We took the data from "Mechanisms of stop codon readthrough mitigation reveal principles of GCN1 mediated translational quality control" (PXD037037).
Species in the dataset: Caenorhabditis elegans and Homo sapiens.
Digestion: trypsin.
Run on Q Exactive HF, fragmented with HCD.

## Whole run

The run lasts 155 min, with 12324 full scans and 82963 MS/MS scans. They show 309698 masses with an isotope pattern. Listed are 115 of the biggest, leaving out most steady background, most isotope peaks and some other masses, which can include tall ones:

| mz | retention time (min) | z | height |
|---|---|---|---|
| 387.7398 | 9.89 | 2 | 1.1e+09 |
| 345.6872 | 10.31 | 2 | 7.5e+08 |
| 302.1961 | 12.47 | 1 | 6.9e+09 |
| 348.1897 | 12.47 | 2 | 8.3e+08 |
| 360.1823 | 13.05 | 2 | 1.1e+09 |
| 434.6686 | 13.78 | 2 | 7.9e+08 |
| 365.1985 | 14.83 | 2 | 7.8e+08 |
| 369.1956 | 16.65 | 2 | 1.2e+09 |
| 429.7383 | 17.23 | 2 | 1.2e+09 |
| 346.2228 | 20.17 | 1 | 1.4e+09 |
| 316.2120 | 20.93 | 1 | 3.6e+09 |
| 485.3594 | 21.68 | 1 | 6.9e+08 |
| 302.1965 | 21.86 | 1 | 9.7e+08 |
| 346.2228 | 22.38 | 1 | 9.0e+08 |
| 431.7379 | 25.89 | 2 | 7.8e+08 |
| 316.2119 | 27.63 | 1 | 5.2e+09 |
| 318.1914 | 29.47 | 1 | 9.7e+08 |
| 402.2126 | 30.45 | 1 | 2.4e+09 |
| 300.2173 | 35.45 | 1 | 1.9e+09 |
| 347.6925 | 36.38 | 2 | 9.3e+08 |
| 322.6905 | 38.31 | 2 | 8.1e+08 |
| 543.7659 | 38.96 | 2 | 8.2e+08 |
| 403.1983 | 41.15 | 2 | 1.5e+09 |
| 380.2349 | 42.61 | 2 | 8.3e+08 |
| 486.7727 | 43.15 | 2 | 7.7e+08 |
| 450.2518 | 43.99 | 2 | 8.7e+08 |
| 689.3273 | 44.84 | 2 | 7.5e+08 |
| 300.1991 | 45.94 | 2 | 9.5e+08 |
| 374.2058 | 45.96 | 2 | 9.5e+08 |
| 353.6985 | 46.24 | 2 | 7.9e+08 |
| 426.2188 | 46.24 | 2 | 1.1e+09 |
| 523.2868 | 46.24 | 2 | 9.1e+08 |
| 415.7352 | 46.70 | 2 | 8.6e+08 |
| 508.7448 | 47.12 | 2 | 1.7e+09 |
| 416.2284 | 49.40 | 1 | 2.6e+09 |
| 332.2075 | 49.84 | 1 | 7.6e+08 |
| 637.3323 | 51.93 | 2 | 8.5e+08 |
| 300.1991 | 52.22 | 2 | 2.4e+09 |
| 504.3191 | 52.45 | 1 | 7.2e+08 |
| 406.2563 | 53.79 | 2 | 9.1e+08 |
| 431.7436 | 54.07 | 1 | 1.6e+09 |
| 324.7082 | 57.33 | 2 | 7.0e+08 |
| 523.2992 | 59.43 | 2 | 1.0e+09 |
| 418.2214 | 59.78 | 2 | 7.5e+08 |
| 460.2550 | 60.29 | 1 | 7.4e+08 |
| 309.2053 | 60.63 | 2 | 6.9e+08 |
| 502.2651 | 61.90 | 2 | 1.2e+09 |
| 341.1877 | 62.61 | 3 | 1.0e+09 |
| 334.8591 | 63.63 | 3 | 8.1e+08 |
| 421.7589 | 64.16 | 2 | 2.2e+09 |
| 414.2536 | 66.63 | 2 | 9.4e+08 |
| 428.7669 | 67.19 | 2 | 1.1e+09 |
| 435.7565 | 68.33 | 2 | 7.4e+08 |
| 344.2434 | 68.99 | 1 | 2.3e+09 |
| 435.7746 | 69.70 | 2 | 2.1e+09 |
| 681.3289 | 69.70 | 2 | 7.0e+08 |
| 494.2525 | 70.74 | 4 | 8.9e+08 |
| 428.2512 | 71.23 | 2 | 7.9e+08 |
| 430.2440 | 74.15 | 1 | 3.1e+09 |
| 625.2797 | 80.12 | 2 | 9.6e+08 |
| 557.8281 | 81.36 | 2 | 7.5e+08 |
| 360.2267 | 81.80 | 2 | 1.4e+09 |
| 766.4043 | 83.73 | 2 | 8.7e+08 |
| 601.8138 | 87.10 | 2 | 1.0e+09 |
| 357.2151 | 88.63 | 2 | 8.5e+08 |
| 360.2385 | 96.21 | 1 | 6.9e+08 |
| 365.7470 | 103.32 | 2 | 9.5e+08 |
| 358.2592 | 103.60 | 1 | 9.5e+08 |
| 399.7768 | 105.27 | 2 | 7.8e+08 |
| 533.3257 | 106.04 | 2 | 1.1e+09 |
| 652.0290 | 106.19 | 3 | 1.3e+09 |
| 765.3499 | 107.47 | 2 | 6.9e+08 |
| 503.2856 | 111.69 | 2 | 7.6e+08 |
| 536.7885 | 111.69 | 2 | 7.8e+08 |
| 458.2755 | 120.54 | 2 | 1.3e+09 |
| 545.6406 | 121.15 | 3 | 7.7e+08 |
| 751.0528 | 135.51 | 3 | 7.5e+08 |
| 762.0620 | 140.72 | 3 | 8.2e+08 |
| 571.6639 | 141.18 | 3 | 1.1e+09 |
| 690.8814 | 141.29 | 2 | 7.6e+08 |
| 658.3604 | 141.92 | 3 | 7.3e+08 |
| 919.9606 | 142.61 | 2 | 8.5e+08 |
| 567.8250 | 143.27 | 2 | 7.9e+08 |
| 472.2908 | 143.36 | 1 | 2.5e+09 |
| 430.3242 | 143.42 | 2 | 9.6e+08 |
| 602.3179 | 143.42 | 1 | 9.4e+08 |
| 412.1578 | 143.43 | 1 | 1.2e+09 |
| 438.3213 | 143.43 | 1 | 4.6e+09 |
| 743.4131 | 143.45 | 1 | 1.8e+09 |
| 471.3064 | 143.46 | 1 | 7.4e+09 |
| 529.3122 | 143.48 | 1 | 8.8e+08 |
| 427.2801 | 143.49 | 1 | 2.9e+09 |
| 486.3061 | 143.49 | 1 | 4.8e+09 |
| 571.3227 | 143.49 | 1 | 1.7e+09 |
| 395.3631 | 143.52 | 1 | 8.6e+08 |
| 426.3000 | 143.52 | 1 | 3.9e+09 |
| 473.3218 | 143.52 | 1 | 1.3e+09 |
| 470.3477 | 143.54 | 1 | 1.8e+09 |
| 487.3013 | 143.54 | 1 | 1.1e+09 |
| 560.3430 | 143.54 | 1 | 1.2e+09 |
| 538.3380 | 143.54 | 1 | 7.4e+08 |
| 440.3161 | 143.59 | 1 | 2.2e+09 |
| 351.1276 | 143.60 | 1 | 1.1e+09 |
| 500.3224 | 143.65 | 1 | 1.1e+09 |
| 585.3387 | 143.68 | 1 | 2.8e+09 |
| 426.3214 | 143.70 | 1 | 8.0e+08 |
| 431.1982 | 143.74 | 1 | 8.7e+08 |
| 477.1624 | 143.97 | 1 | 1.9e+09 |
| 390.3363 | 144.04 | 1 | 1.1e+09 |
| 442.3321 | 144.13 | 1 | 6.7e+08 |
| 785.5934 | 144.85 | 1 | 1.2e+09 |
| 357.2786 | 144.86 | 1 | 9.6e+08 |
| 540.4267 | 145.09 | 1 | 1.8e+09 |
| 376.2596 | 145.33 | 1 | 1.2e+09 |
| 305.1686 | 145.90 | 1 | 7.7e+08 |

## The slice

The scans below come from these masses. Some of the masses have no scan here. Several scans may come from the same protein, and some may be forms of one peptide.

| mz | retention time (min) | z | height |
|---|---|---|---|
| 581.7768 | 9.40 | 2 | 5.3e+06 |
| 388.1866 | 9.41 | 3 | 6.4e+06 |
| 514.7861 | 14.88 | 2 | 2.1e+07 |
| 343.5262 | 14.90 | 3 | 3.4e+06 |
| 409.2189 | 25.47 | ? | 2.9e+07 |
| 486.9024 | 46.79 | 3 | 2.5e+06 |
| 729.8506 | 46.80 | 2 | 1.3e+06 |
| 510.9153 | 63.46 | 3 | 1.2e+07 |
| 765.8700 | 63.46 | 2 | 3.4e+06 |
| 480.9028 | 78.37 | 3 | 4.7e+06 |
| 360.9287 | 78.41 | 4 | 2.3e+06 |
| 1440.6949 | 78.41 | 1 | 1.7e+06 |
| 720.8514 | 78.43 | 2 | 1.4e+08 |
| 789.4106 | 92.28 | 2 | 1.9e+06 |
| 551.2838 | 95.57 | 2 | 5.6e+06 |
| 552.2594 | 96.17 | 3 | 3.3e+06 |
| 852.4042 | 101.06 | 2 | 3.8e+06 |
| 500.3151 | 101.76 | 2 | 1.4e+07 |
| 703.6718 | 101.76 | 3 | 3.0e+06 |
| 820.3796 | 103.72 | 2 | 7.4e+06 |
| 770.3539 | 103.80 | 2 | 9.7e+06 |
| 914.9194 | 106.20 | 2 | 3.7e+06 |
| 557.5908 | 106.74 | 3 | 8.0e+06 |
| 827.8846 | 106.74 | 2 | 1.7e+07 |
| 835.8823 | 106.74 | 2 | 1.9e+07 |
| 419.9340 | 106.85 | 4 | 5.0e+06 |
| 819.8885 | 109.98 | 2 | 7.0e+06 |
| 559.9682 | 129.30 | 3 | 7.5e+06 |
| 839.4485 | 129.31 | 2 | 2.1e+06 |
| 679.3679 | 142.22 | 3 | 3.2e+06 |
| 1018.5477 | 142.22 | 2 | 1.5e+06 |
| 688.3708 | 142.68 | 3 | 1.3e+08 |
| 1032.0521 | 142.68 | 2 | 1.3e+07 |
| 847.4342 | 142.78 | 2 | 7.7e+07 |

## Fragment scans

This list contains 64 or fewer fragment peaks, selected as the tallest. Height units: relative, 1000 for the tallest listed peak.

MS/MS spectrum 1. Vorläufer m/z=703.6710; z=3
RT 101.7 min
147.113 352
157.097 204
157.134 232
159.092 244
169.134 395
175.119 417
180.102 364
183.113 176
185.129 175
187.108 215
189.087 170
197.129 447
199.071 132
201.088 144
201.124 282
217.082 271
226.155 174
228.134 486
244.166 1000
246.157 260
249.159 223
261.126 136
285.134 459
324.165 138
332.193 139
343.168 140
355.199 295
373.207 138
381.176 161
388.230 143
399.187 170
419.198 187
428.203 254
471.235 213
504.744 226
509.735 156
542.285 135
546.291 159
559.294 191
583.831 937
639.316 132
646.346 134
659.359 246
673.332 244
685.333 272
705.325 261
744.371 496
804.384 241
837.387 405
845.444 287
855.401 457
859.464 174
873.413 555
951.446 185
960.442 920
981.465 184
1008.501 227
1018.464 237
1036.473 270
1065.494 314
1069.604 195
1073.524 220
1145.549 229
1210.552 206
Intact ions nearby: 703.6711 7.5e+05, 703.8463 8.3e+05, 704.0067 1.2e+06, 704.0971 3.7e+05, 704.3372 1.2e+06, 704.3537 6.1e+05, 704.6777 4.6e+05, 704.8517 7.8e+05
Call: FHK(cm)VDSTYLSEANWEPK 75%
Fragment annotation: y1 (147.11), y2 (244.17), y3 (373.21), y3^2+ (187.11), y4 (559.29), y5 (673.33), y6 (744.37), y8 (960.44), y9 (1073.52), y16^2+ (981.47), b2 (285.13), b3 (471.24), b5 (685.33), b5^2+ (343.17), b7 (873.41), b8 (1036.47), y2-H2O (226.16), y3-H2O (355.20), b7-H2O (855.40), b7-H2O^2+ (428.20), b8-H2O (1018.46), b8-H2O^2+ (509.74), internal-LS-H2O (183.11), internal-ST (189.09), internal-SE-H2O (199.07), internal-EA (201.09), internal-LS (201.12), internal-SE (217.08), internal-HK(cm) (324.17), Imm-W (159.09)

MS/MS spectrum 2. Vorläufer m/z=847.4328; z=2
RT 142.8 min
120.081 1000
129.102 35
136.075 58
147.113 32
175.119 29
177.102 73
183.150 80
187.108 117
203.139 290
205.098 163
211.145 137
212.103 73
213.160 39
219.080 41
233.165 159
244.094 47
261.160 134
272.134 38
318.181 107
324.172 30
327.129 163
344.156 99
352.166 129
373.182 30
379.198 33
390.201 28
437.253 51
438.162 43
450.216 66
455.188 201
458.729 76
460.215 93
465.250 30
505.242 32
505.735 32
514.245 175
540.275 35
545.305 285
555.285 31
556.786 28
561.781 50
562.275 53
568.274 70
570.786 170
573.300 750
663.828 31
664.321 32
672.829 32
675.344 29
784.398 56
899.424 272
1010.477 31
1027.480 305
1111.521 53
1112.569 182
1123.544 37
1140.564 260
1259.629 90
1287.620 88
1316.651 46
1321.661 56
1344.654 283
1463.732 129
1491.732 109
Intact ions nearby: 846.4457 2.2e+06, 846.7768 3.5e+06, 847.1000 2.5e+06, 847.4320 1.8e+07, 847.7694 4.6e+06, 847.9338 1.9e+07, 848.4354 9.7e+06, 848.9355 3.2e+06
Call: RDTSLPNDQLFGFLA 99%
Fragment annotation: y2 (203.14), y12 (1321.66), b2 (272.13), b3 (373.18), b4 (460.22), b5 (573.30), b7 (784.40), b8 (899.42), b8^2+ (450.22), b9 (1027.48), b9^2+ (514.25), b10 (1140.56), b10^2+ (570.79), b11 (1287.62), b12 (1344.65), b12^2+ (672.83), b13 (1491.73), b5-H2O (555.29), b9-H2O^2+ (505.24), b9-NH3^2+ (505.74), b10-NH3 (1123.54), b10-H2O^2+ (561.78), b10-NH3^2+ (562.28), b12-H2O^2+ (663.83), b12-NH3^2+ (664.32), a5 (545.31), a10 (1112.57), a12 (1316.65), a13 (1463.73), internal-FG-CO (177.10), internal-LP-CO (183.15), internal-FG (205.10), internal-LP (211.15), internal-PN (212.10), internal-LF-CO (233.17), internal-DQ (244.09), internal-LF (261.16), internal-LFG (318.18), internal-PND (327.13), internal-FGF (352.17), internal-PNDQ (455.19), internal-LFGF (465.25), internal-PNDQL (568.27), Imm-F (120.08)

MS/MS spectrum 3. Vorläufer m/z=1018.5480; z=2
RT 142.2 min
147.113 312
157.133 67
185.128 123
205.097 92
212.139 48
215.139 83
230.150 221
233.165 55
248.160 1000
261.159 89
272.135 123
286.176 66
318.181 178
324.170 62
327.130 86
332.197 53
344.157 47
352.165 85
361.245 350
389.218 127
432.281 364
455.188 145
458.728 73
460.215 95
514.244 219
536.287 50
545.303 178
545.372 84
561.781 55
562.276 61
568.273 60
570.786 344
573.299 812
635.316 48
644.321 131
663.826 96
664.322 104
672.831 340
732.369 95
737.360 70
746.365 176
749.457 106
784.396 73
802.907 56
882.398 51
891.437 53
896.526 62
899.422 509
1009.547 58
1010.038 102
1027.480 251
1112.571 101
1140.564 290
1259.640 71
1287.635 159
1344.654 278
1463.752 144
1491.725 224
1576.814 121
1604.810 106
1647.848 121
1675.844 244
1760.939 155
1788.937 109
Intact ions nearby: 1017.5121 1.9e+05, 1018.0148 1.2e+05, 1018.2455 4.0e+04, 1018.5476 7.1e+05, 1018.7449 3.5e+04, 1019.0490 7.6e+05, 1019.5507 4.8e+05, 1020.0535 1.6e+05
Compared with scan 2, this peptide measures about 342.23 Da heavier. Recurring here: that scan's b9, b9^2+, b10, b10^2+, b11, b12, b12^2+ and b13.
Call: RDTSLPNDQLFGFLAITK 99%
Fragment annotation: y1 (147.11), y2 (248.16), y3 (361.25), y4 (432.28), y7 (749.46), y8 (896.53), b2 (272.14), b4 (460.22), b5 (573.30), b7 (784.40), b8 (899.42), b9 (1027.48), b9^2+ (514.24), b10 (1140.56), b10^2+ (570.79), b11 (1287.64), b11^2+ (644.32), b12 (1344.65), b12^2+ (672.83), b13 (1491.73), b13^2+ (746.37), b14 (1604.81), b14^2+ (802.91), b15 (1675.84), b16 (1788.94), y2-H2O (230.15), b8-NH3 (882.40), b10-H2O^2+ (561.78), b10-NH3^2+ (562.28), b11-H2O^2+ (635.32), b12-H2O^2+ (663.83), b12-NH3^2+ (664.32), b13-H2O^2+ (737.36), a5 (545.30), a10 (1112.57), a11 (1259.64), a14 (1576.81), a15 (1647.85), a16 (1760.94), precursor-H2O^2+ (1009.55), precursor-NH3^2+ (1010.04), internal-LA-CO (157.13), internal-LA (185.13), internal-FG (205.10), internal-IT (215.14), internal-LF-CO (233.17), internal-LF (261.16), internal-AIT (286.18), internal-LFG (318.18), internal-PND (327.13), internal-FLA (332.20), internal-FGF (352.17), internal-QLF (389.22), internal-PNDQ (455.19), internal-PNDQL (568.27)

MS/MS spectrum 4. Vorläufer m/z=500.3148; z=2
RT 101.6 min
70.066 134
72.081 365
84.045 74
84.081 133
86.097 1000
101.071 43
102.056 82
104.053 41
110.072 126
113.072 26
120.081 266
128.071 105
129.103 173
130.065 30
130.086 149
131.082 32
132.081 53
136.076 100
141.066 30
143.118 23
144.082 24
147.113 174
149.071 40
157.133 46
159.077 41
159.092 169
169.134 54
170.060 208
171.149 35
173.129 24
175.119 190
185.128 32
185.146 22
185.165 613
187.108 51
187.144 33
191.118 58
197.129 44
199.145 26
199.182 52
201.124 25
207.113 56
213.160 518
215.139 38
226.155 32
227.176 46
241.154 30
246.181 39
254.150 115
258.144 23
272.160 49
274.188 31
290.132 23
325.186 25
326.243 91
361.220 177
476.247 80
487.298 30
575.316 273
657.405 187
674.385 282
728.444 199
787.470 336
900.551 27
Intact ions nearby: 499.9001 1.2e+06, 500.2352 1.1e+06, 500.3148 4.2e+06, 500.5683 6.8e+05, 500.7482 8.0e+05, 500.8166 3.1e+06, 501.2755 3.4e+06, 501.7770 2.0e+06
Call: VLLVVDSVR 99%
Fragment annotation: y1 (175.12), y2 (274.19), y3 (361.22), y4 (476.25), y5 (575.32), y6 (674.39), y7 (787.47), y8 (900.55), b2 (213.16), b3 (326.24), a2 (185.17), internal-VV-CO (171.15), internal-SV (187.11), internal-VV (199.15), internal-LL-CO (199.18), internal-LL (227.18), Imm-V (72.08), Imm-L/I (86.10)

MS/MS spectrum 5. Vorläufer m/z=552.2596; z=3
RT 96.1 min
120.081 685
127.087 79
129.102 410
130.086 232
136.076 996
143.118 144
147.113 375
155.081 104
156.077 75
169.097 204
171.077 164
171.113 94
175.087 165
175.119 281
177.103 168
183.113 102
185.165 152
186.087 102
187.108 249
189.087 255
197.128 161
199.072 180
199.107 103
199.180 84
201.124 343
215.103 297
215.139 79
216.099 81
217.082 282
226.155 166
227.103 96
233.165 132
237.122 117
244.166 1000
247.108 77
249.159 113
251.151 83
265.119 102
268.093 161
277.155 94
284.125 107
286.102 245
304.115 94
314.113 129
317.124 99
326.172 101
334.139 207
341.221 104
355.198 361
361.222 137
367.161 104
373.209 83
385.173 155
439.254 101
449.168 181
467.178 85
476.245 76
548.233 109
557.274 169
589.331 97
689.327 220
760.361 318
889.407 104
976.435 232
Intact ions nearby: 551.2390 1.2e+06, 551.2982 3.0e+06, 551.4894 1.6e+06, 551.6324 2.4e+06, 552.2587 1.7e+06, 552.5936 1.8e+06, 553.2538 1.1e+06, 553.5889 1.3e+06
Call: VDSTYLSEANW(ox)EPK 75%
Fragment annotation: y1 (147.11), y2 (244.17), y3 (373.21), y3^2+ (187.11), y5 (689.33), y6 (760.36), y7 (889.41), y8 (976.44), b2 (215.10), y1-H2O (129.10), y1-NH3 (130.09), y2-H2O (226.16), y3-H2O (355.20), y4-H2O (557.27), b3-H2O (284.13), b4-H2O (385.17), b5-H2O (548.23), internal-ST-H2O (171.08), internal-LS-H2O (183.11), internal-AN (186.09), internal-ST (189.09), internal-SE-H2O (199.07), internal-EP-CO (199.11), internal-LS (201.12), internal-SE (217.08), internal-EP (227.10), internal-TY-CO (237.12), internal-TY-H2O (247.11), internal-YL-CO (249.16), internal-TY (265.12), internal-YL (277.16), internal-DST-H2O (286.10), internal-DST (304.12), internal-NW(ox) (317.12), internal-DSTY (467.18), Imm-Y (136.08)

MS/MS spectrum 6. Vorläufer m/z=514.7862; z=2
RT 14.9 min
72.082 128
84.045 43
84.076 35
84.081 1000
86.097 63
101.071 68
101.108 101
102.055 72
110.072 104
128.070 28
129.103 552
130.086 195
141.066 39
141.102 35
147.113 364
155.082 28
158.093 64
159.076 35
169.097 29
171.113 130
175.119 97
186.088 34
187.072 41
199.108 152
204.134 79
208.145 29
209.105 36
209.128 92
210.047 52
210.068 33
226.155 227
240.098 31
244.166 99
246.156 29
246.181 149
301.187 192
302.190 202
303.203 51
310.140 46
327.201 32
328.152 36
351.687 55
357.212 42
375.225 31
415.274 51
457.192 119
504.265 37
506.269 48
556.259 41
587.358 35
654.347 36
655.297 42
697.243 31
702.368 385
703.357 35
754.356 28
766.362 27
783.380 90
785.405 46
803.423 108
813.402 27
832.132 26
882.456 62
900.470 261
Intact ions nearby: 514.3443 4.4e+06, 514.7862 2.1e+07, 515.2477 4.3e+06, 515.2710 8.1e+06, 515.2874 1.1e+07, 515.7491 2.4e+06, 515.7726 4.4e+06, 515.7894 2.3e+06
Call: KPTPTEEVK 99%
Fragment annotation: y1 (147.11), y2 (246.18), y3 (375.23), y4 (504.27), y6 (702.37), y6^2+ (351.69), y7 (803.42), y8 (900.47), b2 (226.16), b3 (327.20), b6 (654.35), b8 (882.46), y1-H2O (129.10), y1-NH3 (130.09), y3-H2O (357.21), y7-H2O (785.41), b2-H2O (208.15), b2-NH3 (209.13), b7-NH3 (766.36), a1 (101.11), precursor-NH3^2+ (506.27), internal-PTE-H2O (310.14), internal-PTE (328.15), internal-PTEE (457.19), internal-PTEEV (556.26), internal-PTPTEE (655.30), Imm-V (72.08), Imm-E-H2O (84.05), Imm-K-NH3 (84.08), Imm-E (102.06)

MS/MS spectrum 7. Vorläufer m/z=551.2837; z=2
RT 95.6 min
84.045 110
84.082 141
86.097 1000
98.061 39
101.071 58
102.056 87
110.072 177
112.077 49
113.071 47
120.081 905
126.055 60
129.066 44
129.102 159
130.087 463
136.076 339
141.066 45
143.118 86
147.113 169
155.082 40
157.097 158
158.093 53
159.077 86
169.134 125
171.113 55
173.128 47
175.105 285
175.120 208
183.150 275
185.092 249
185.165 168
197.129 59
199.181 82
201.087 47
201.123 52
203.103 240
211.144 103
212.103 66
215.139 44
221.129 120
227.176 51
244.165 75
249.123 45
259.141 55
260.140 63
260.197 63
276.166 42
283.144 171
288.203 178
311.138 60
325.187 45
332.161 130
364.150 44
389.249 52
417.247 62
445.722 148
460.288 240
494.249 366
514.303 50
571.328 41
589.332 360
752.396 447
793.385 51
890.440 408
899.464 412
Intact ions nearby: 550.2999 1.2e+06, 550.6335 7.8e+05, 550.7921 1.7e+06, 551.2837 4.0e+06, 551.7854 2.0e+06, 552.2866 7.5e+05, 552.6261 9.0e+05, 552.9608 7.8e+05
Call: TTFYEALTR 99%
Fragment annotation: y1 (175.12), y2 (276.17), y3 (389.25), y4 (460.29), y5 (589.33), y6 (752.40), y7 (899.46), b2 (203.10), y1-NH3 (158.09), y2-NH3 (259.14), b2-H2O (185.09), b3-H2O (332.16), internal-LT-H2O (197.13), internal-EA (201.09), internal-LT (215.14), internal-TF-CO (221.13), internal-TF (249.12), internal-FY-CO (283.14), internal-FY (311.14), internal-YEA (364.15), Imm-E-H2O (84.05), Imm-L/I (86.10), Imm-E (102.06), Imm-F (120.08), Imm-Y (136.08)

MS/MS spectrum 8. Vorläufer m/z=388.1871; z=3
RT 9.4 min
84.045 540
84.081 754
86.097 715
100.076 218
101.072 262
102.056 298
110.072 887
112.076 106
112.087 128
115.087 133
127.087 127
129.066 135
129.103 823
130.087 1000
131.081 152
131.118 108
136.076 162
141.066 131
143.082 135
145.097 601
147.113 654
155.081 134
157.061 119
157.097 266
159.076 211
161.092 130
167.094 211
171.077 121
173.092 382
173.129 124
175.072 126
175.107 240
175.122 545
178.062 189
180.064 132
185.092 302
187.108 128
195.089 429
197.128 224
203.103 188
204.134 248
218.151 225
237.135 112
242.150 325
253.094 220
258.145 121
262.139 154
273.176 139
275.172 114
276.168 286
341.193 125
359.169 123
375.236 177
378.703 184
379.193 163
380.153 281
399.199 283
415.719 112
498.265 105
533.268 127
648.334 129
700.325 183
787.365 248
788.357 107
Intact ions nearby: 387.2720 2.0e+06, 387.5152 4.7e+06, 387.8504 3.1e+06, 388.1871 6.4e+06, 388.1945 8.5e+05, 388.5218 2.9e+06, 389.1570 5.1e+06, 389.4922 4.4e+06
Call: TTATSSDVHDK with an M+1 precursor 99%
Fragment annotation: y1 (147.11), y2 (262.14), y3 (399.20), y4 (498.27), y6 (700.33), y7 (787.37), b2 (203.10), y1-H2O (129.10), y1-NH3 (130.09), b2-H2O (185.09), a2 (175.11), Imm-K-NH3 (84.08), Imm-H (110.07)

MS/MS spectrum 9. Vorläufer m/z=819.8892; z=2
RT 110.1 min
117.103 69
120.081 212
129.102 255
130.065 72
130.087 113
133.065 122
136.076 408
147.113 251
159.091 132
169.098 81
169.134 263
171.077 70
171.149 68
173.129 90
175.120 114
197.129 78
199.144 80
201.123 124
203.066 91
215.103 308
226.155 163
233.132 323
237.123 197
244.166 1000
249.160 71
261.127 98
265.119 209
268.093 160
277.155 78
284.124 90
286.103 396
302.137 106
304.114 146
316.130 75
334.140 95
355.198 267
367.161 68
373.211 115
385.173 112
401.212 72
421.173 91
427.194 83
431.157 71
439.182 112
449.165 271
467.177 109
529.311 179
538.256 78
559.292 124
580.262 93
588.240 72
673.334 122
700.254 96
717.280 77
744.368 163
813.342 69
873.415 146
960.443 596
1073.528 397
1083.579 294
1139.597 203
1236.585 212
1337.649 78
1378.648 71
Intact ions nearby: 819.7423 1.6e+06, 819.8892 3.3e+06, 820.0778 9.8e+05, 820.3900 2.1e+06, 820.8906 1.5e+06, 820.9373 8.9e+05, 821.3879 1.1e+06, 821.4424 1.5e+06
Call: VDSTYLSEANWEPK 99%
Fragment annotation: y1 (147.11), y2 (244.17), y3 (373.21), y4 (559.29), y5 (673.33), y6 (744.37), y7 (873.42), y8 (960.44), y9 (1073.53), y10 (1236.59), y11 (1337.65), b2 (215.10), b3 (302.14), y1-H2O (129.10), y1-NH3 (130.09), y2-H2O (226.16), y3-H2O (355.20), b3-H2O (284.12), b4-H2O (385.17), internal-LS-CO (173.13), internal-LS (201.12), internal-DS (203.07), internal-TY-CO (237.12), internal-YL-CO (249.16), internal-TY (265.12), internal-YL (277.16), internal-DST-H2O (286.10), internal-DST (304.11), internal-WE (316.13), internal-DSTY (467.18), Imm-Y (136.08), Imm-W (159.09)

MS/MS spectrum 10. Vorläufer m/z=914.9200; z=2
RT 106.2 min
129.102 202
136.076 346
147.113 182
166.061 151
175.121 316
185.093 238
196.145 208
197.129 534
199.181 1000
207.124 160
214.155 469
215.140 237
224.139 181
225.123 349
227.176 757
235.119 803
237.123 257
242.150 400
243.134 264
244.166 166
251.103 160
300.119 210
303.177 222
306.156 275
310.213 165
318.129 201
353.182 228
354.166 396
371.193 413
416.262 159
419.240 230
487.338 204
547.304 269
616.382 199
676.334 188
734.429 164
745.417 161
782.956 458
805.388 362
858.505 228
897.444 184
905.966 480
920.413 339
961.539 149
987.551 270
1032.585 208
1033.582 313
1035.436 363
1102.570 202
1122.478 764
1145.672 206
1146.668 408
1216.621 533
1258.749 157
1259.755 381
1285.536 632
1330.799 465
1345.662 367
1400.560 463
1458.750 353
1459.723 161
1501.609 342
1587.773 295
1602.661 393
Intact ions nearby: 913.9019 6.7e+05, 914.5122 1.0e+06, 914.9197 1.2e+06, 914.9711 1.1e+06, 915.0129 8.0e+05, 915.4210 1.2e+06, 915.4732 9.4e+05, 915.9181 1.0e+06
Call: LLTTDYSDDEEMLQR 99%
Fragment annotation: y1 (175.12), y2 (303.18), y3 (416.26), y4 (547.30), y6 (805.39), y7 (920.41), y8 (1035.44), y9 (1122.48), y10 (1285.54), y11 (1400.56), y12 (1501.61), y13 (1602.66), b2 (227.18), b3-H2O (310.21), a2 (199.18), internal-TTD-H2O (300.12), internal-TTD (318.13), Imm-Y (136.08)
Probable co-eluting peptide: QLELENDELEELRAK [z=2] - y1 (147.11), b2 (242.15), b3 (371.19), y4 (487.34), y5 (616.38), y6 (745.42), y7 (858.51), y8 (987.55), y9 (1102.57), y10 (1216.62), y11 (1345.66), y12 (1458.75)

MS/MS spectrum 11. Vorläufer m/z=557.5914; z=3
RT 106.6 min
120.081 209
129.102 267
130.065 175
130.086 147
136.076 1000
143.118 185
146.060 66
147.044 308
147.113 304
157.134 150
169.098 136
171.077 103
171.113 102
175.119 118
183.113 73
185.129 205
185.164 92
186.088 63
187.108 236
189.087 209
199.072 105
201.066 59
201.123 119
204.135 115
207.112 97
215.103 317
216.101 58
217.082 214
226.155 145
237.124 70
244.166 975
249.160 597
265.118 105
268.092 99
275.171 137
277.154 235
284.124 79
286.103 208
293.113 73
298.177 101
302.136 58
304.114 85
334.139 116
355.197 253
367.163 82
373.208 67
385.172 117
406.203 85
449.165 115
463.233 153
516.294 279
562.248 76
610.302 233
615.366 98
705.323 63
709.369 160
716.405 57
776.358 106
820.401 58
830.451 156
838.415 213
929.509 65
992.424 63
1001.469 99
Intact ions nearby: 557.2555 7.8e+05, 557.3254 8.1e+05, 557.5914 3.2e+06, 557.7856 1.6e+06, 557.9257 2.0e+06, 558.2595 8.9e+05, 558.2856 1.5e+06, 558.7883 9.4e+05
Compared with scan 9, this peptide measures about 31.99 Da heavier. Recurring here: that scan's b2, b3, y1, y2 and y3. Shifted by that mass: that scan's y5 to 705.32, y6 to 776.36, y8 to 992.42.
Call: VDSTYLSEANW(diox)EPK 90%
Fragment annotation: y1 (147.11), y2 (244.17), y3 (373.21), y3^2+ (187.11), y5 (705.32), y6 (776.36), y8 (992.42), b2 (215.10), b3 (302.14), y1-H2O (129.10), y1-NH3 (130.09), y2-H2O (226.16), y3-H2O (355.20), b3-H2O (284.12), b4-H2O (385.17), internal-DST-H2O (286.10), internal-DST (304.11), Imm-Y (136.08)

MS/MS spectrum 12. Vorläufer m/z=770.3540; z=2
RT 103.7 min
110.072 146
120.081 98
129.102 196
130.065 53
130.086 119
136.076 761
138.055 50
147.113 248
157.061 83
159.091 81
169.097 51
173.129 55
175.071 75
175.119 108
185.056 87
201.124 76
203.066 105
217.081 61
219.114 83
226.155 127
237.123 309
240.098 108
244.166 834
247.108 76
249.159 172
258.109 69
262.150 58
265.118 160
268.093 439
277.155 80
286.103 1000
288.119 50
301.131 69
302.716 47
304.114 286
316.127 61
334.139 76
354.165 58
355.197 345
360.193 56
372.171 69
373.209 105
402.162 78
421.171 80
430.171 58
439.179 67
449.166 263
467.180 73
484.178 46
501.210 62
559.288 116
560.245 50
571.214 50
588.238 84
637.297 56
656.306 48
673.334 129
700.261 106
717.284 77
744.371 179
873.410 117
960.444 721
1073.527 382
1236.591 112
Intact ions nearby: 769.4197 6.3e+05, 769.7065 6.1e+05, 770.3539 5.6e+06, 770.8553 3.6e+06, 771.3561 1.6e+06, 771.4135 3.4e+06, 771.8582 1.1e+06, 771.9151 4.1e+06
Compared with scan 9, the neutral mass is about 99.07 Da lighter. Recurring here: scan 9's y3, y4, y5, y6, y7, y8, y9 and y10. Shifted by that mass: scan 9's b3 to 203.07 (b2 here).
Call: DSTYLSEANWEPK 99%
Fragment annotation: y1 (147.11), y2 (244.17), y3 (373.21), y4 (559.29), y5 (673.33), y6 (744.37), y7 (873.41), y8 (960.44), y9 (1073.53), y10 (1236.59), b2 (203.07), b3 (304.11), b4 (467.18), y1-H2O (129.10), y1-NH3 (130.09), y2-H2O (226.16), y3-H2O (355.20), y5-NH3 (656.31), b2-H2O (185.06), b3-H2O (286.10), b4-H2O (449.17), a2 (175.07), internal-LS-CO (173.13), internal-LS (201.12), internal-SE (217.08), internal-TY-CO (237.12), internal-TY-H2O (247.11), internal-YL-CO (249.16), internal-TY (265.12), internal-YL (277.16), internal-SEA (288.12), internal-NW (301.13), internal-WE (316.13), internal-SEAN (402.16), internal-NWE (430.17), internal-EANW (501.21), Imm-Y (136.08), Imm-W (159.09)

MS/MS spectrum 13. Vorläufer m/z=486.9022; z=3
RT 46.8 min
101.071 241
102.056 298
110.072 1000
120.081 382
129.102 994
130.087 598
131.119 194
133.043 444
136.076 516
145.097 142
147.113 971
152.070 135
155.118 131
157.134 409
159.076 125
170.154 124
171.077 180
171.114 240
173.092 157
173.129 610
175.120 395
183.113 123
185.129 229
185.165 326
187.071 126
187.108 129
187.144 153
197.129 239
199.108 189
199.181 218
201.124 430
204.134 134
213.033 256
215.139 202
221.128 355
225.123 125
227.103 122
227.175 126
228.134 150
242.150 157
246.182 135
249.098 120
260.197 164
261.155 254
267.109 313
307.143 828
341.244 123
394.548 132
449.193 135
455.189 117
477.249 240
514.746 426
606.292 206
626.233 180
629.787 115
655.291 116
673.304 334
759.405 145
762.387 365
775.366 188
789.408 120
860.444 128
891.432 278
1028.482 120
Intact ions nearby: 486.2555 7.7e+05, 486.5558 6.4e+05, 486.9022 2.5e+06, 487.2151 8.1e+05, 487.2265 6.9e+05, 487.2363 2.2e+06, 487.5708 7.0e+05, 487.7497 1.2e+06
Call: LSTEHEGVEGLC(cam)K 99%
Fragment annotation: y1 (147.11), y2 (307.14), y4 (477.25), y5 (606.29), y7 (762.39), y8 (891.43), y9 (1028.48), y9^2+ (514.75), y11^2+ (629.79), y12^2+ (673.30), b2 (201.12), y1-H2O (129.10), y1-NH3 (130.09), b2-H2O (183.11), a2 (173.13), internal-STEH (455.19), Imm-E (102.06), Imm-H (110.07), Imm-C(cam) (133.04)

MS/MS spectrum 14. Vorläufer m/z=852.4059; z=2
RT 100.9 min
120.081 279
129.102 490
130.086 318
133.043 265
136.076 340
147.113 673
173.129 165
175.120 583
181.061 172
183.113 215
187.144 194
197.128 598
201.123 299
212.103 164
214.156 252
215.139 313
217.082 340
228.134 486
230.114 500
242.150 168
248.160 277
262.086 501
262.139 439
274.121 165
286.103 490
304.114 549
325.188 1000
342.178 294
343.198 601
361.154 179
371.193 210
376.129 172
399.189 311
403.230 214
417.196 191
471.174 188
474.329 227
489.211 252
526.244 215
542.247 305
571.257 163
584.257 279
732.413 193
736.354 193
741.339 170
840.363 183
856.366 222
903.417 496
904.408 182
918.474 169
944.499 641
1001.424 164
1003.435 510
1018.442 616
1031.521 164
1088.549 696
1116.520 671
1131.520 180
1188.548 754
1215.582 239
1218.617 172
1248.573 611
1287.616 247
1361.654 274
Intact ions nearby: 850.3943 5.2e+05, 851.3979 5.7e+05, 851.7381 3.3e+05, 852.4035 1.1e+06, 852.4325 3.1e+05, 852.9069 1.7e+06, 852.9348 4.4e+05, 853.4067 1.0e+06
Call: TDSLVGLN(deam)GEQADLDR 95%
Fragment annotation: y1 (175.12), y3 (403.23), y8 (903.42), y9 (1018.44), y10 (1131.52), y11 (1188.55), y12 (1287.62), b2 (217.08), b3 (304.11), b4 (417.20), y9-NH3 (1001.42), b3-H2O (286.10), b4-H2O (399.19)

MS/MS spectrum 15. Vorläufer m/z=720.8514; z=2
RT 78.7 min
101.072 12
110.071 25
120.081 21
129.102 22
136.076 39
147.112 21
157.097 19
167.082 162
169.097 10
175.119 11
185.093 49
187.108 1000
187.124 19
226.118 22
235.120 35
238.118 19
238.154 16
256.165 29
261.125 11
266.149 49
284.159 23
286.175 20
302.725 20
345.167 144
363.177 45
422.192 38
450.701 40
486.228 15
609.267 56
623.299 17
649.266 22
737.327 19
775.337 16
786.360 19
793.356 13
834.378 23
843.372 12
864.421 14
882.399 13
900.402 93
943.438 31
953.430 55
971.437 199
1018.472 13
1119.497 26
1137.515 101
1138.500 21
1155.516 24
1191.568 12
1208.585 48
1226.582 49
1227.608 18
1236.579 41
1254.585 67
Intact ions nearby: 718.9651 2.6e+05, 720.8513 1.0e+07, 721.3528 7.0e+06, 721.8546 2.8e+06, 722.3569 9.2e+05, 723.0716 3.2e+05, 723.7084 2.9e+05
Call: HPQPYYGGAPSVPA 99%
Fragment annotation: y2 (187.11), y3 (286.18), b2 (235.12), b3 (363.18), b5 (623.30), b6 (786.36), b7 (843.37), b7^2+ (422.19), b8 (900.40), b8^2+ (450.70), b9 (971.44), b9^2+ (486.23), b11 (1155.52), b12 (1254.59), y2-H2O (169.10), b3-H2O (345.17), b8-H2O (882.40), b9-H2O (953.43), b11-H2O (1137.52), b11-NH3 (1138.50), b12-H2O (1236.58), a9 (943.44), internal-PS-CO (157.10), internal-PS-H2O (167.08), internal-PS (185.09), internal-PQ (226.12), internal-PY (261.13), internal-PSV-H2O (266.15), internal-PSV (284.16), internal-PYYGGA (609.27), Imm-Q (101.07), Imm-H (110.07), Imm-Y (136.08)

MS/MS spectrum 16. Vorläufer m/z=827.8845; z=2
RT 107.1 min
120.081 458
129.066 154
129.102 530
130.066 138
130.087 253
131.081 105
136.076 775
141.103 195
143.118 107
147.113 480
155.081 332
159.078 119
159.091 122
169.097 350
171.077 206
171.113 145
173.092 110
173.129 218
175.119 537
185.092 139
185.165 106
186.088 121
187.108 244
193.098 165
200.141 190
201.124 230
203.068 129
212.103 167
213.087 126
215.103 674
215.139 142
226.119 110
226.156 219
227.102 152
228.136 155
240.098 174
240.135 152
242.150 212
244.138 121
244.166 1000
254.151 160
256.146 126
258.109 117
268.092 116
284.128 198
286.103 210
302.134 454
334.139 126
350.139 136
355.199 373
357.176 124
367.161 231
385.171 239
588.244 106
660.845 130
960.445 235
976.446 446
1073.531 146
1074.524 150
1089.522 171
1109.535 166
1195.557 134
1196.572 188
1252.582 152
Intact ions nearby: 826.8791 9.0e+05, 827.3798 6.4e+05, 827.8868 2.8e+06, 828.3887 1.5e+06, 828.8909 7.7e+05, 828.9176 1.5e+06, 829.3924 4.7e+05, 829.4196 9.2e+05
Compared with scan 9, this peptide measures about 15.99 Da heavier. Recurring here: scan 9's b2, b3, y1 and y2. Shifted by that mass: scan 9's y8 to 976.45, y9 to 1089.52, y10 to 1252.58.
Call: VDSTYLSEANW(ox)EPK 70%
Fragment annotation: y1 (147.11), y2 (244.17), y8 (976.45), y9 (1089.52), y10 (1252.58), b2 (215.10), b3 (302.13), y1-H2O (129.10), y1-NH3 (130.09), y2-H2O (226.16), y3-H2O (355.20), b3-H2O (284.13), b4-H2O (385.17), a2 (187.11), Imm-Y (136.08), Imm-W (159.09)

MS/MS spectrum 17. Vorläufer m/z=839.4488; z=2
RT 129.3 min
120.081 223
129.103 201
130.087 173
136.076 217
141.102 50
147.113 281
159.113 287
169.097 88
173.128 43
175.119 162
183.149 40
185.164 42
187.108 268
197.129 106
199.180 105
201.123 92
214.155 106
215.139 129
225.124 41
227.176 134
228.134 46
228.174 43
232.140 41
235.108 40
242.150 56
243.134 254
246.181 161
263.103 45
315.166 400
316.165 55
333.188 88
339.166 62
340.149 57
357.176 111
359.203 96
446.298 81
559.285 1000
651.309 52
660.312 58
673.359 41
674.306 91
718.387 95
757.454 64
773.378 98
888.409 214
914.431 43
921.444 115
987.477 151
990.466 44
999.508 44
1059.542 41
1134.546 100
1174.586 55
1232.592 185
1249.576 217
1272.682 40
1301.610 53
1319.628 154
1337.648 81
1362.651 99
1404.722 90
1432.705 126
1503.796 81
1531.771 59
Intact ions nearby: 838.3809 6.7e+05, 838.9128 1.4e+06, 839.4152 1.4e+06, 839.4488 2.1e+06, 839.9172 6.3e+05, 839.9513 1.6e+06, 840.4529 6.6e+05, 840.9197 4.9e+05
Call: IEYPFRDPVDSLVK 99%
Fragment annotation: y1 (147.11), y2 (246.18), y4 (446.30), y7 (757.45), y11 (1272.68), y12^2+ (718.39), b2 (243.13), b7 (921.44), b9^2+ (559.29), b10 (1232.59), b11 (1319.63), b11^2+ (660.31), b12 (1432.71), b13 (1531.77), y1-H2O (129.10), y1-NH3 (130.09), b2-H2O (225.12), b11-H2O (1301.61), b11-H2O^2+ (651.31), a2 (215.14), a12 (1404.72), internal-SL-CO (173.13), internal-PV (197.13), internal-SL (201.12), Imm-F (120.08), Imm-Y (136.08)

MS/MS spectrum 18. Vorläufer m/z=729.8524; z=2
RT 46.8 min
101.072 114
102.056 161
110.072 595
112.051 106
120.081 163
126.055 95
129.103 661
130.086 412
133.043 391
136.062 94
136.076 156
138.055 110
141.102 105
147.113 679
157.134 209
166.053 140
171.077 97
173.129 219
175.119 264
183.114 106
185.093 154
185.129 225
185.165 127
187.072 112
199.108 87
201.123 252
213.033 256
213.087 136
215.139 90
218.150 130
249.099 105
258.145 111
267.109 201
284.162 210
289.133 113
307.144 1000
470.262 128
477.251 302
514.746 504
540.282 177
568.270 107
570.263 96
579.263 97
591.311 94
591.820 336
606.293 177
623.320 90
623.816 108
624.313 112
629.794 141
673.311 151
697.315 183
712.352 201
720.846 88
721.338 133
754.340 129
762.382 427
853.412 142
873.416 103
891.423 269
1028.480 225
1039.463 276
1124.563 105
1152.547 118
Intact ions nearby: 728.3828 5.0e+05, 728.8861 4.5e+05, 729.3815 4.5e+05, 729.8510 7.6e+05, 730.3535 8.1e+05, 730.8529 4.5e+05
Same neutral mass as scan 13, at another charge and at about the same time. The peaks in common include that scan's y4, y5, y7, y8, y9, y9^2+, y11^2+ and y12^2+.
Call: LSTEHEGVEGLC(cam)K 99%
Fragment annotation: y1 (147.11), y2 (307.14), y4 (477.25), y5 (606.29), y7 (762.38), y8 (891.42), y9 (1028.48), y9^2+ (514.75), y10^2+ (579.26), y11^2+ (629.79), y12^2+ (673.31), b2 (201.12), b5 (568.27), b6 (697.32), b7 (754.34), b8 (853.41), b10 (1039.46), b11 (1152.55), y1-H2O (129.10), y1-NH3 (130.09), y2-H2O (289.13), y8-H2O (873.42), y10-H2O^2+ (570.26), b2-H2O (183.11), b3-H2O (284.16), a2 (173.13), a5 (540.28), a11 (1124.56), precursor-H2O^2+ (720.85), precursor-NH3^2+ (721.34), internal-EG (187.07), internal-EH-H2O (249.10), internal-EH (267.11), Imm-E (102.06), Imm-H (110.07), Imm-C(cam) (133.04)

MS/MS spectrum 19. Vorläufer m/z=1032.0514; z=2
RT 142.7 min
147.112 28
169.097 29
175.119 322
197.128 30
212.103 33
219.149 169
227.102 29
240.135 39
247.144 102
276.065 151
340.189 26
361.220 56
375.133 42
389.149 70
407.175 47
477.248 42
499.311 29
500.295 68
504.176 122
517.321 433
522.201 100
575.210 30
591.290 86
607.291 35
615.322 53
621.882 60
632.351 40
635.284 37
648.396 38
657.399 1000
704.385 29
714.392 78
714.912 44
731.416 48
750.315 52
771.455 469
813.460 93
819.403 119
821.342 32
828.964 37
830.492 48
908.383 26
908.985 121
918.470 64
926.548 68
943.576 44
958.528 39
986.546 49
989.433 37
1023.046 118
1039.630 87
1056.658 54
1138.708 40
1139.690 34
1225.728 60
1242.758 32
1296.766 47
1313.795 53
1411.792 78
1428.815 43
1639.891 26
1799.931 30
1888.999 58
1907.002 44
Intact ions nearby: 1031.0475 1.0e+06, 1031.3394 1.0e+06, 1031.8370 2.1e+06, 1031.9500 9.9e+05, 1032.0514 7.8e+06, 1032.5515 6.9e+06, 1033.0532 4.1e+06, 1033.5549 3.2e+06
Call: FVC(cam)DLDASVLLVVDSVRR 99%
Fragment annotation: y1 (175.12), y4 (517.32), y5 (632.35), y6 (731.42), y7 (830.49), y8 (943.58), y9 (1056.66), y11 (1242.76), y11^2+ (621.88), y12 (1313.80), y12^2+ (657.40), y13 (1428.82), y13^2+ (714.91), y14^2+ (771.46), y15^2+ (828.96), y16^2+ (908.99), y17^2+ (958.53), b2 (247.14), b3 (407.18), b4 (522.20), b5 (635.28), b6 (750.32), b7 (821.34), b8 (908.38), b17 (1889.00), y4-H2O (499.31), y4-NH3 (500.30), y5-NH3 (615.32), y6-NH3 (714.39), y7-NH3 (813.46), y8-NH3 (926.55), y9-NH3 (1039.63), y10-NH3 (1138.71), y11-NH3 (1225.73), y12-NH3 (1296.77), y12-H2O^2+ (648.40), y13-NH3 (1411.79), y15-NH3 (1639.89), y16-NH3 (1799.93), b9-H2O (989.43), a2 (219.15), a5 (607.29), precursor-H2O^2+ (1023.05), internal-C(cam)D (276.07), internal-VC(cam)D (375.13), internal-C(cam)DL (389.15), internal-C(cam)DLD (504.18)

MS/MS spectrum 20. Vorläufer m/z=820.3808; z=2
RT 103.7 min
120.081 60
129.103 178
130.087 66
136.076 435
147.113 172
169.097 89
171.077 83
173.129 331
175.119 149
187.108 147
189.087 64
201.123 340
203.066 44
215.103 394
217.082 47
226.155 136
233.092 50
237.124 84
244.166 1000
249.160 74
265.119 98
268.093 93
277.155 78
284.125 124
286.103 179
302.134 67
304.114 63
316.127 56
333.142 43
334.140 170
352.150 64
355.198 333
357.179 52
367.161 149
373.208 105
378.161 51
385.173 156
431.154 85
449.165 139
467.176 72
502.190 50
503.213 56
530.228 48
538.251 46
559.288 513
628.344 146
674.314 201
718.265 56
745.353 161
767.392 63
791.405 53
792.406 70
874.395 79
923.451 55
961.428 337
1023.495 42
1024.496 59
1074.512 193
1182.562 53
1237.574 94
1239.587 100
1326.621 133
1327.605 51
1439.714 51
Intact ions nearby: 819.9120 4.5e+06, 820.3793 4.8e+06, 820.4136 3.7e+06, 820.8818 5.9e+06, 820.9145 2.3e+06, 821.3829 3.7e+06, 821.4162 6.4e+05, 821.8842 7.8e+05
Compared with scan 9, this peptide measures about 0.98 Da heavier. Shared peaks include that scan's b2, b3, y1, y2, y3 and y4. Shifted by that mass: that scan's y5 to 674.31, y6 to 745.35, y7 to 874.40, y8 to 961.43, y9 to 1074.51.
Call: VDSTYLSEAN(deam)WEPK 99%
Fragment annotation: y1 (147.11), y2 (244.17), y3 (373.21), y4 (559.29), y5 (674.31), y6 (745.35), y7 (874.40), y8 (961.43), y9 (1074.51), y10 (1237.57), b2 (215.10), b3 (302.13), y1-H2O (129.10), y1-NH3 (130.09), y2-H2O (226.16), y3-H2O (355.20), b3-H2O (284.13), b4-H2O (385.17), a2 (187.11), internal-ST-H2O (171.08), internal-LS-CO (173.13), internal-ST (189.09), internal-LS (201.12), internal-DS (203.07), internal-SE (217.08), internal-TY-CO (237.12), internal-YL-CO (249.16), internal-TY (265.12), internal-YL (277.16), internal-DST-H2O (286.10), internal-DST (304.11), internal-WE (316.13), internal-STY-H2O (334.14), internal-STY (352.15), internal-N(deam)WE (431.15), internal-DSTY (467.18), Imm-Y (136.08)

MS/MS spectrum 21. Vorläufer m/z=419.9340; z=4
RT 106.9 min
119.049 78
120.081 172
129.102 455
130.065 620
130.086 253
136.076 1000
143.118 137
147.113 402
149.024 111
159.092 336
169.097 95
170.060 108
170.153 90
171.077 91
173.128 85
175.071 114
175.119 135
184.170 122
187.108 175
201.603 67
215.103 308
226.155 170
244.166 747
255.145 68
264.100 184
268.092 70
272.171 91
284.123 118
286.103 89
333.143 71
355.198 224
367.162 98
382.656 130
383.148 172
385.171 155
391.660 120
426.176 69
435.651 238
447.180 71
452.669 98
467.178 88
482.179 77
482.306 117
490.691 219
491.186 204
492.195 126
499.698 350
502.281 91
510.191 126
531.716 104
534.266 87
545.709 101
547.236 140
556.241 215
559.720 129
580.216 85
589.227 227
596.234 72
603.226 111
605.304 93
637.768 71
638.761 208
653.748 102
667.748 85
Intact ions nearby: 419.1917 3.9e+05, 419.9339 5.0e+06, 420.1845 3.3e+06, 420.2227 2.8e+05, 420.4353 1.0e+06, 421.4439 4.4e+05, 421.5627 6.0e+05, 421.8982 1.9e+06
Against scan 9, the neutral mass is about 37.94 Da heavier. Shared peaks include scan 9's b2, y1 and y2.
Call: VDSTYLSEANWEPK with a calcium ion in place of two protons (+37.947 Da); the site is not settled 90%
Fragment annotation: y1 (147.11), y2 (244.17), y3^2+ (187.11), y8^2+ (499.70), y9^2+ (556.24), y10^2+ (637.77), b2 (215.10), y1-H2O (129.10), y1-NH3 (130.09), y2-H2O (226.16), y3-H2O (355.20), y7-H2O^2+ (447.18), y8-H2O^2+ (490.69), y8-NH3^2+ (491.19), y9-H2O^2+ (547.24), b3-H2O (284.12), b4-H2O (385.17), internal-DSTY (467.18), Imm-Y (136.08), Imm-W (159.09)

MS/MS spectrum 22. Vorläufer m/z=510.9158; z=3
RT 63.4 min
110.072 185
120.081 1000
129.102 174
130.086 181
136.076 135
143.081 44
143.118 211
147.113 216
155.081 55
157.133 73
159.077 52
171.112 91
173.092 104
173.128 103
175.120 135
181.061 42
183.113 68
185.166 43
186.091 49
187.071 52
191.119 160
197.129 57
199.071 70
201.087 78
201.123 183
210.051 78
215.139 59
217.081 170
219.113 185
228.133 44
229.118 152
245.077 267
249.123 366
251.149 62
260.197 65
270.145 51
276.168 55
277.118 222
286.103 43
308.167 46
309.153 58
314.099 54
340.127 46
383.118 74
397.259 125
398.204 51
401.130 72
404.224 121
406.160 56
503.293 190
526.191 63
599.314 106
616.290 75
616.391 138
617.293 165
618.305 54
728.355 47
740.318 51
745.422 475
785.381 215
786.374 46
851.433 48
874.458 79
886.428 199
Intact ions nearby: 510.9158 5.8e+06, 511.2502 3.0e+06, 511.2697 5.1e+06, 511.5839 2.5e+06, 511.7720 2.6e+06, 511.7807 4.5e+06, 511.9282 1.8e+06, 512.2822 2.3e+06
Call: IDESSLTGESDHIK 99%
Fragment annotation: y1 (147.11), y2 (260.20), y3 (397.26), y5 (599.31), y6 (728.36), y7 (785.38), y8 (886.43), b2 (229.12), y1-H2O (129.10), y1-NH3 (130.09), a2 (201.12), internal-SDH (340.13), Imm-H (110.07)

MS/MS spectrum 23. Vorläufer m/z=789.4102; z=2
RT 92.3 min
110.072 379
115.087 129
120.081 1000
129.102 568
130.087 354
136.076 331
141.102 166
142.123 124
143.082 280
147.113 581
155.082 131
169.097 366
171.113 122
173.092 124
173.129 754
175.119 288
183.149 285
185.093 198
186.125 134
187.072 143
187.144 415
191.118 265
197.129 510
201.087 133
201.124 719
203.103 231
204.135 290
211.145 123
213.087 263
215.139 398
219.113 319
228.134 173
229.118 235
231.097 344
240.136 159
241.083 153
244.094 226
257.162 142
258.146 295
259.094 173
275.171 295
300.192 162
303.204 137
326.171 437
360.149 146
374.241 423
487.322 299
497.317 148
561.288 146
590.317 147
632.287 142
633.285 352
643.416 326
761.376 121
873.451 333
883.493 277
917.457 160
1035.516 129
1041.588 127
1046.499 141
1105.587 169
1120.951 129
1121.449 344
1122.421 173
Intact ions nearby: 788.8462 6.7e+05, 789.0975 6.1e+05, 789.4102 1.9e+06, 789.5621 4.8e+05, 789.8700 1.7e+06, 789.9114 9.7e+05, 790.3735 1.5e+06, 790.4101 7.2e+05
Call: ITEESDM(ox)LGVIVQK 99%
Fragment annotation: y1 (147.11), y2 (275.17), y3 (374.24), y4 (487.32), y6 (643.42), y10 (1105.59), b2 (215.14), y1-H2O (129.10), y1-NH3 (130.09), y2-H2O (257.16), y2-NH3 (258.15), y10-CH4SO (1041.59), b2-H2O (197.13), b3-H2O (326.17), a2 (187.14)

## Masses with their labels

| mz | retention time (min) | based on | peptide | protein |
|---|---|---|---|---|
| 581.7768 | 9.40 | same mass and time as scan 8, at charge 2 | TTATSSDVHDK with an M+1 precursor | xpo-7 |
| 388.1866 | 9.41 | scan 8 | TTATSSDVHDK with an M+1 precursor | xpo-7 |
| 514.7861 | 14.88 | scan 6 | KPTPTEEVK | perm-4 |
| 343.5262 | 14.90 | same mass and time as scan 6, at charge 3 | KPTPTEEVK | perm-4 |
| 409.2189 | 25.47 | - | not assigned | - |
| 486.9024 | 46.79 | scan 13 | LSTEHEGVEGLC(cam)K | mca-1 |
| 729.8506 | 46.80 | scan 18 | LSTEHEGVEGLC(cam)K | mca-1 |
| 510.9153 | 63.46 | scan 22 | IDESSLTGESDHIK | mca-1 |
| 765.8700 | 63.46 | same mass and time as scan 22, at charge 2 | IDESSLTGESDHIK | mca-1 |
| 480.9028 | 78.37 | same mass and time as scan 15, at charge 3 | HPQPYYGGAPSVPA | perm-4 |
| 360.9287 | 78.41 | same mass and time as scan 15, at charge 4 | HPQPYYGGAPSVPA | perm-4 |
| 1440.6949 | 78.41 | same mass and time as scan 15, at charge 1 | HPQPYYGGAPSVPA | perm-4 |
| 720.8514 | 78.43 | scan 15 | HPQPYYGGAPSVPA | perm-4 |
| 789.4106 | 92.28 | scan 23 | ITEESDM(ox)LGVIVQK | xpo-7 |
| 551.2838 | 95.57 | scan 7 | TTFYEALTR | xpo-7 |
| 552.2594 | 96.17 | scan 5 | VDSTYLSEANW(ox)EPK (uncertain) | perm-4, if the peptide is right |
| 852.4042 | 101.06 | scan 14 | TDSLVGLN(deam)GEQADLDR | mca-1 |
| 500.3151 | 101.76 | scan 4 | VLLVVDSVR | perm-4 |
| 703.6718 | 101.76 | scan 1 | FHK(cm)VDSTYLSEANWEPK (uncertain) | perm-4, if the peptide is right |
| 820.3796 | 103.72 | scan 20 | VDSTYLSEAN(deam)WEPK | perm-4 |
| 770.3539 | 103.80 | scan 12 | DSTYLSEANWEPK | perm-4 |
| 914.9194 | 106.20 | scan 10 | LLTTDYSDDEEMLQR | xpo-7 |
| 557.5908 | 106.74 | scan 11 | VDSTYLSEANW(diox)EPK | perm-4 |
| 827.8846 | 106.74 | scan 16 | VDSTYLSEANW(ox)EPK (uncertain) | perm-4, if the peptide is right |
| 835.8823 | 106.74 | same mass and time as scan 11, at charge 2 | VDSTYLSEANW(diox)EPK | perm-4 |
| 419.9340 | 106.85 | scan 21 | VDSTYLSEANWEPK, carrying a calcium ion in place of two protons (+37.947 Da) at an undetermined site | perm-4 |
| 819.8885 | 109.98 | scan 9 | VDSTYLSEANWEPK | perm-4 |
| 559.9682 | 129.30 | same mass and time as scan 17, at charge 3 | IEYPFRDPVDSLVK | xpo-7 |
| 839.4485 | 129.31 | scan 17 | IEYPFRDPVDSLVK | xpo-7 |
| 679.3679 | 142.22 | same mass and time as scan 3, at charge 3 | RDTSLPNDQLFGFLAITK | perm-4 |
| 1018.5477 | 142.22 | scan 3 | RDTSLPNDQLFGFLAITK | perm-4 |
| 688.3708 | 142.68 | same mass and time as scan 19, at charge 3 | FVC(cam)DLDASVLLVVDSVRR | perm-4 |
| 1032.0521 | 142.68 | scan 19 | FVC(cam)DLDASVLLVVDSVRR | perm-4 |
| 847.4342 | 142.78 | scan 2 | RDTSLPNDQLFGFLA | perm-4 |

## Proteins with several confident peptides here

- Scans 2, 3, 4, 6, 9, 11, 12, 15, 19, 20 and 21: 8 peptides of PERMeable eggshell (perm-4, O44144). These scans cover residues 19-27, 70-87, 91-104, 133-150 and 189-202 of its 331 residues. Scans 1, 5 and 16 may belong here too.
- Scans 7, 8, 10, 17 and 23: 5 peptides of Exportin-7 (xpo-7, Q18476). These scans cover residues 131-144, 507-517, 588-601 and 670-693 of its 1096 residues.
- Scans 13, 14, 18 and 22: 3 peptides of Plasma membrane calcium-transporting ATPase mca-1 (mca-1, G5EFR6). These scans cover residues 62-74, 78-93 and 267-280 of its 1252 residues.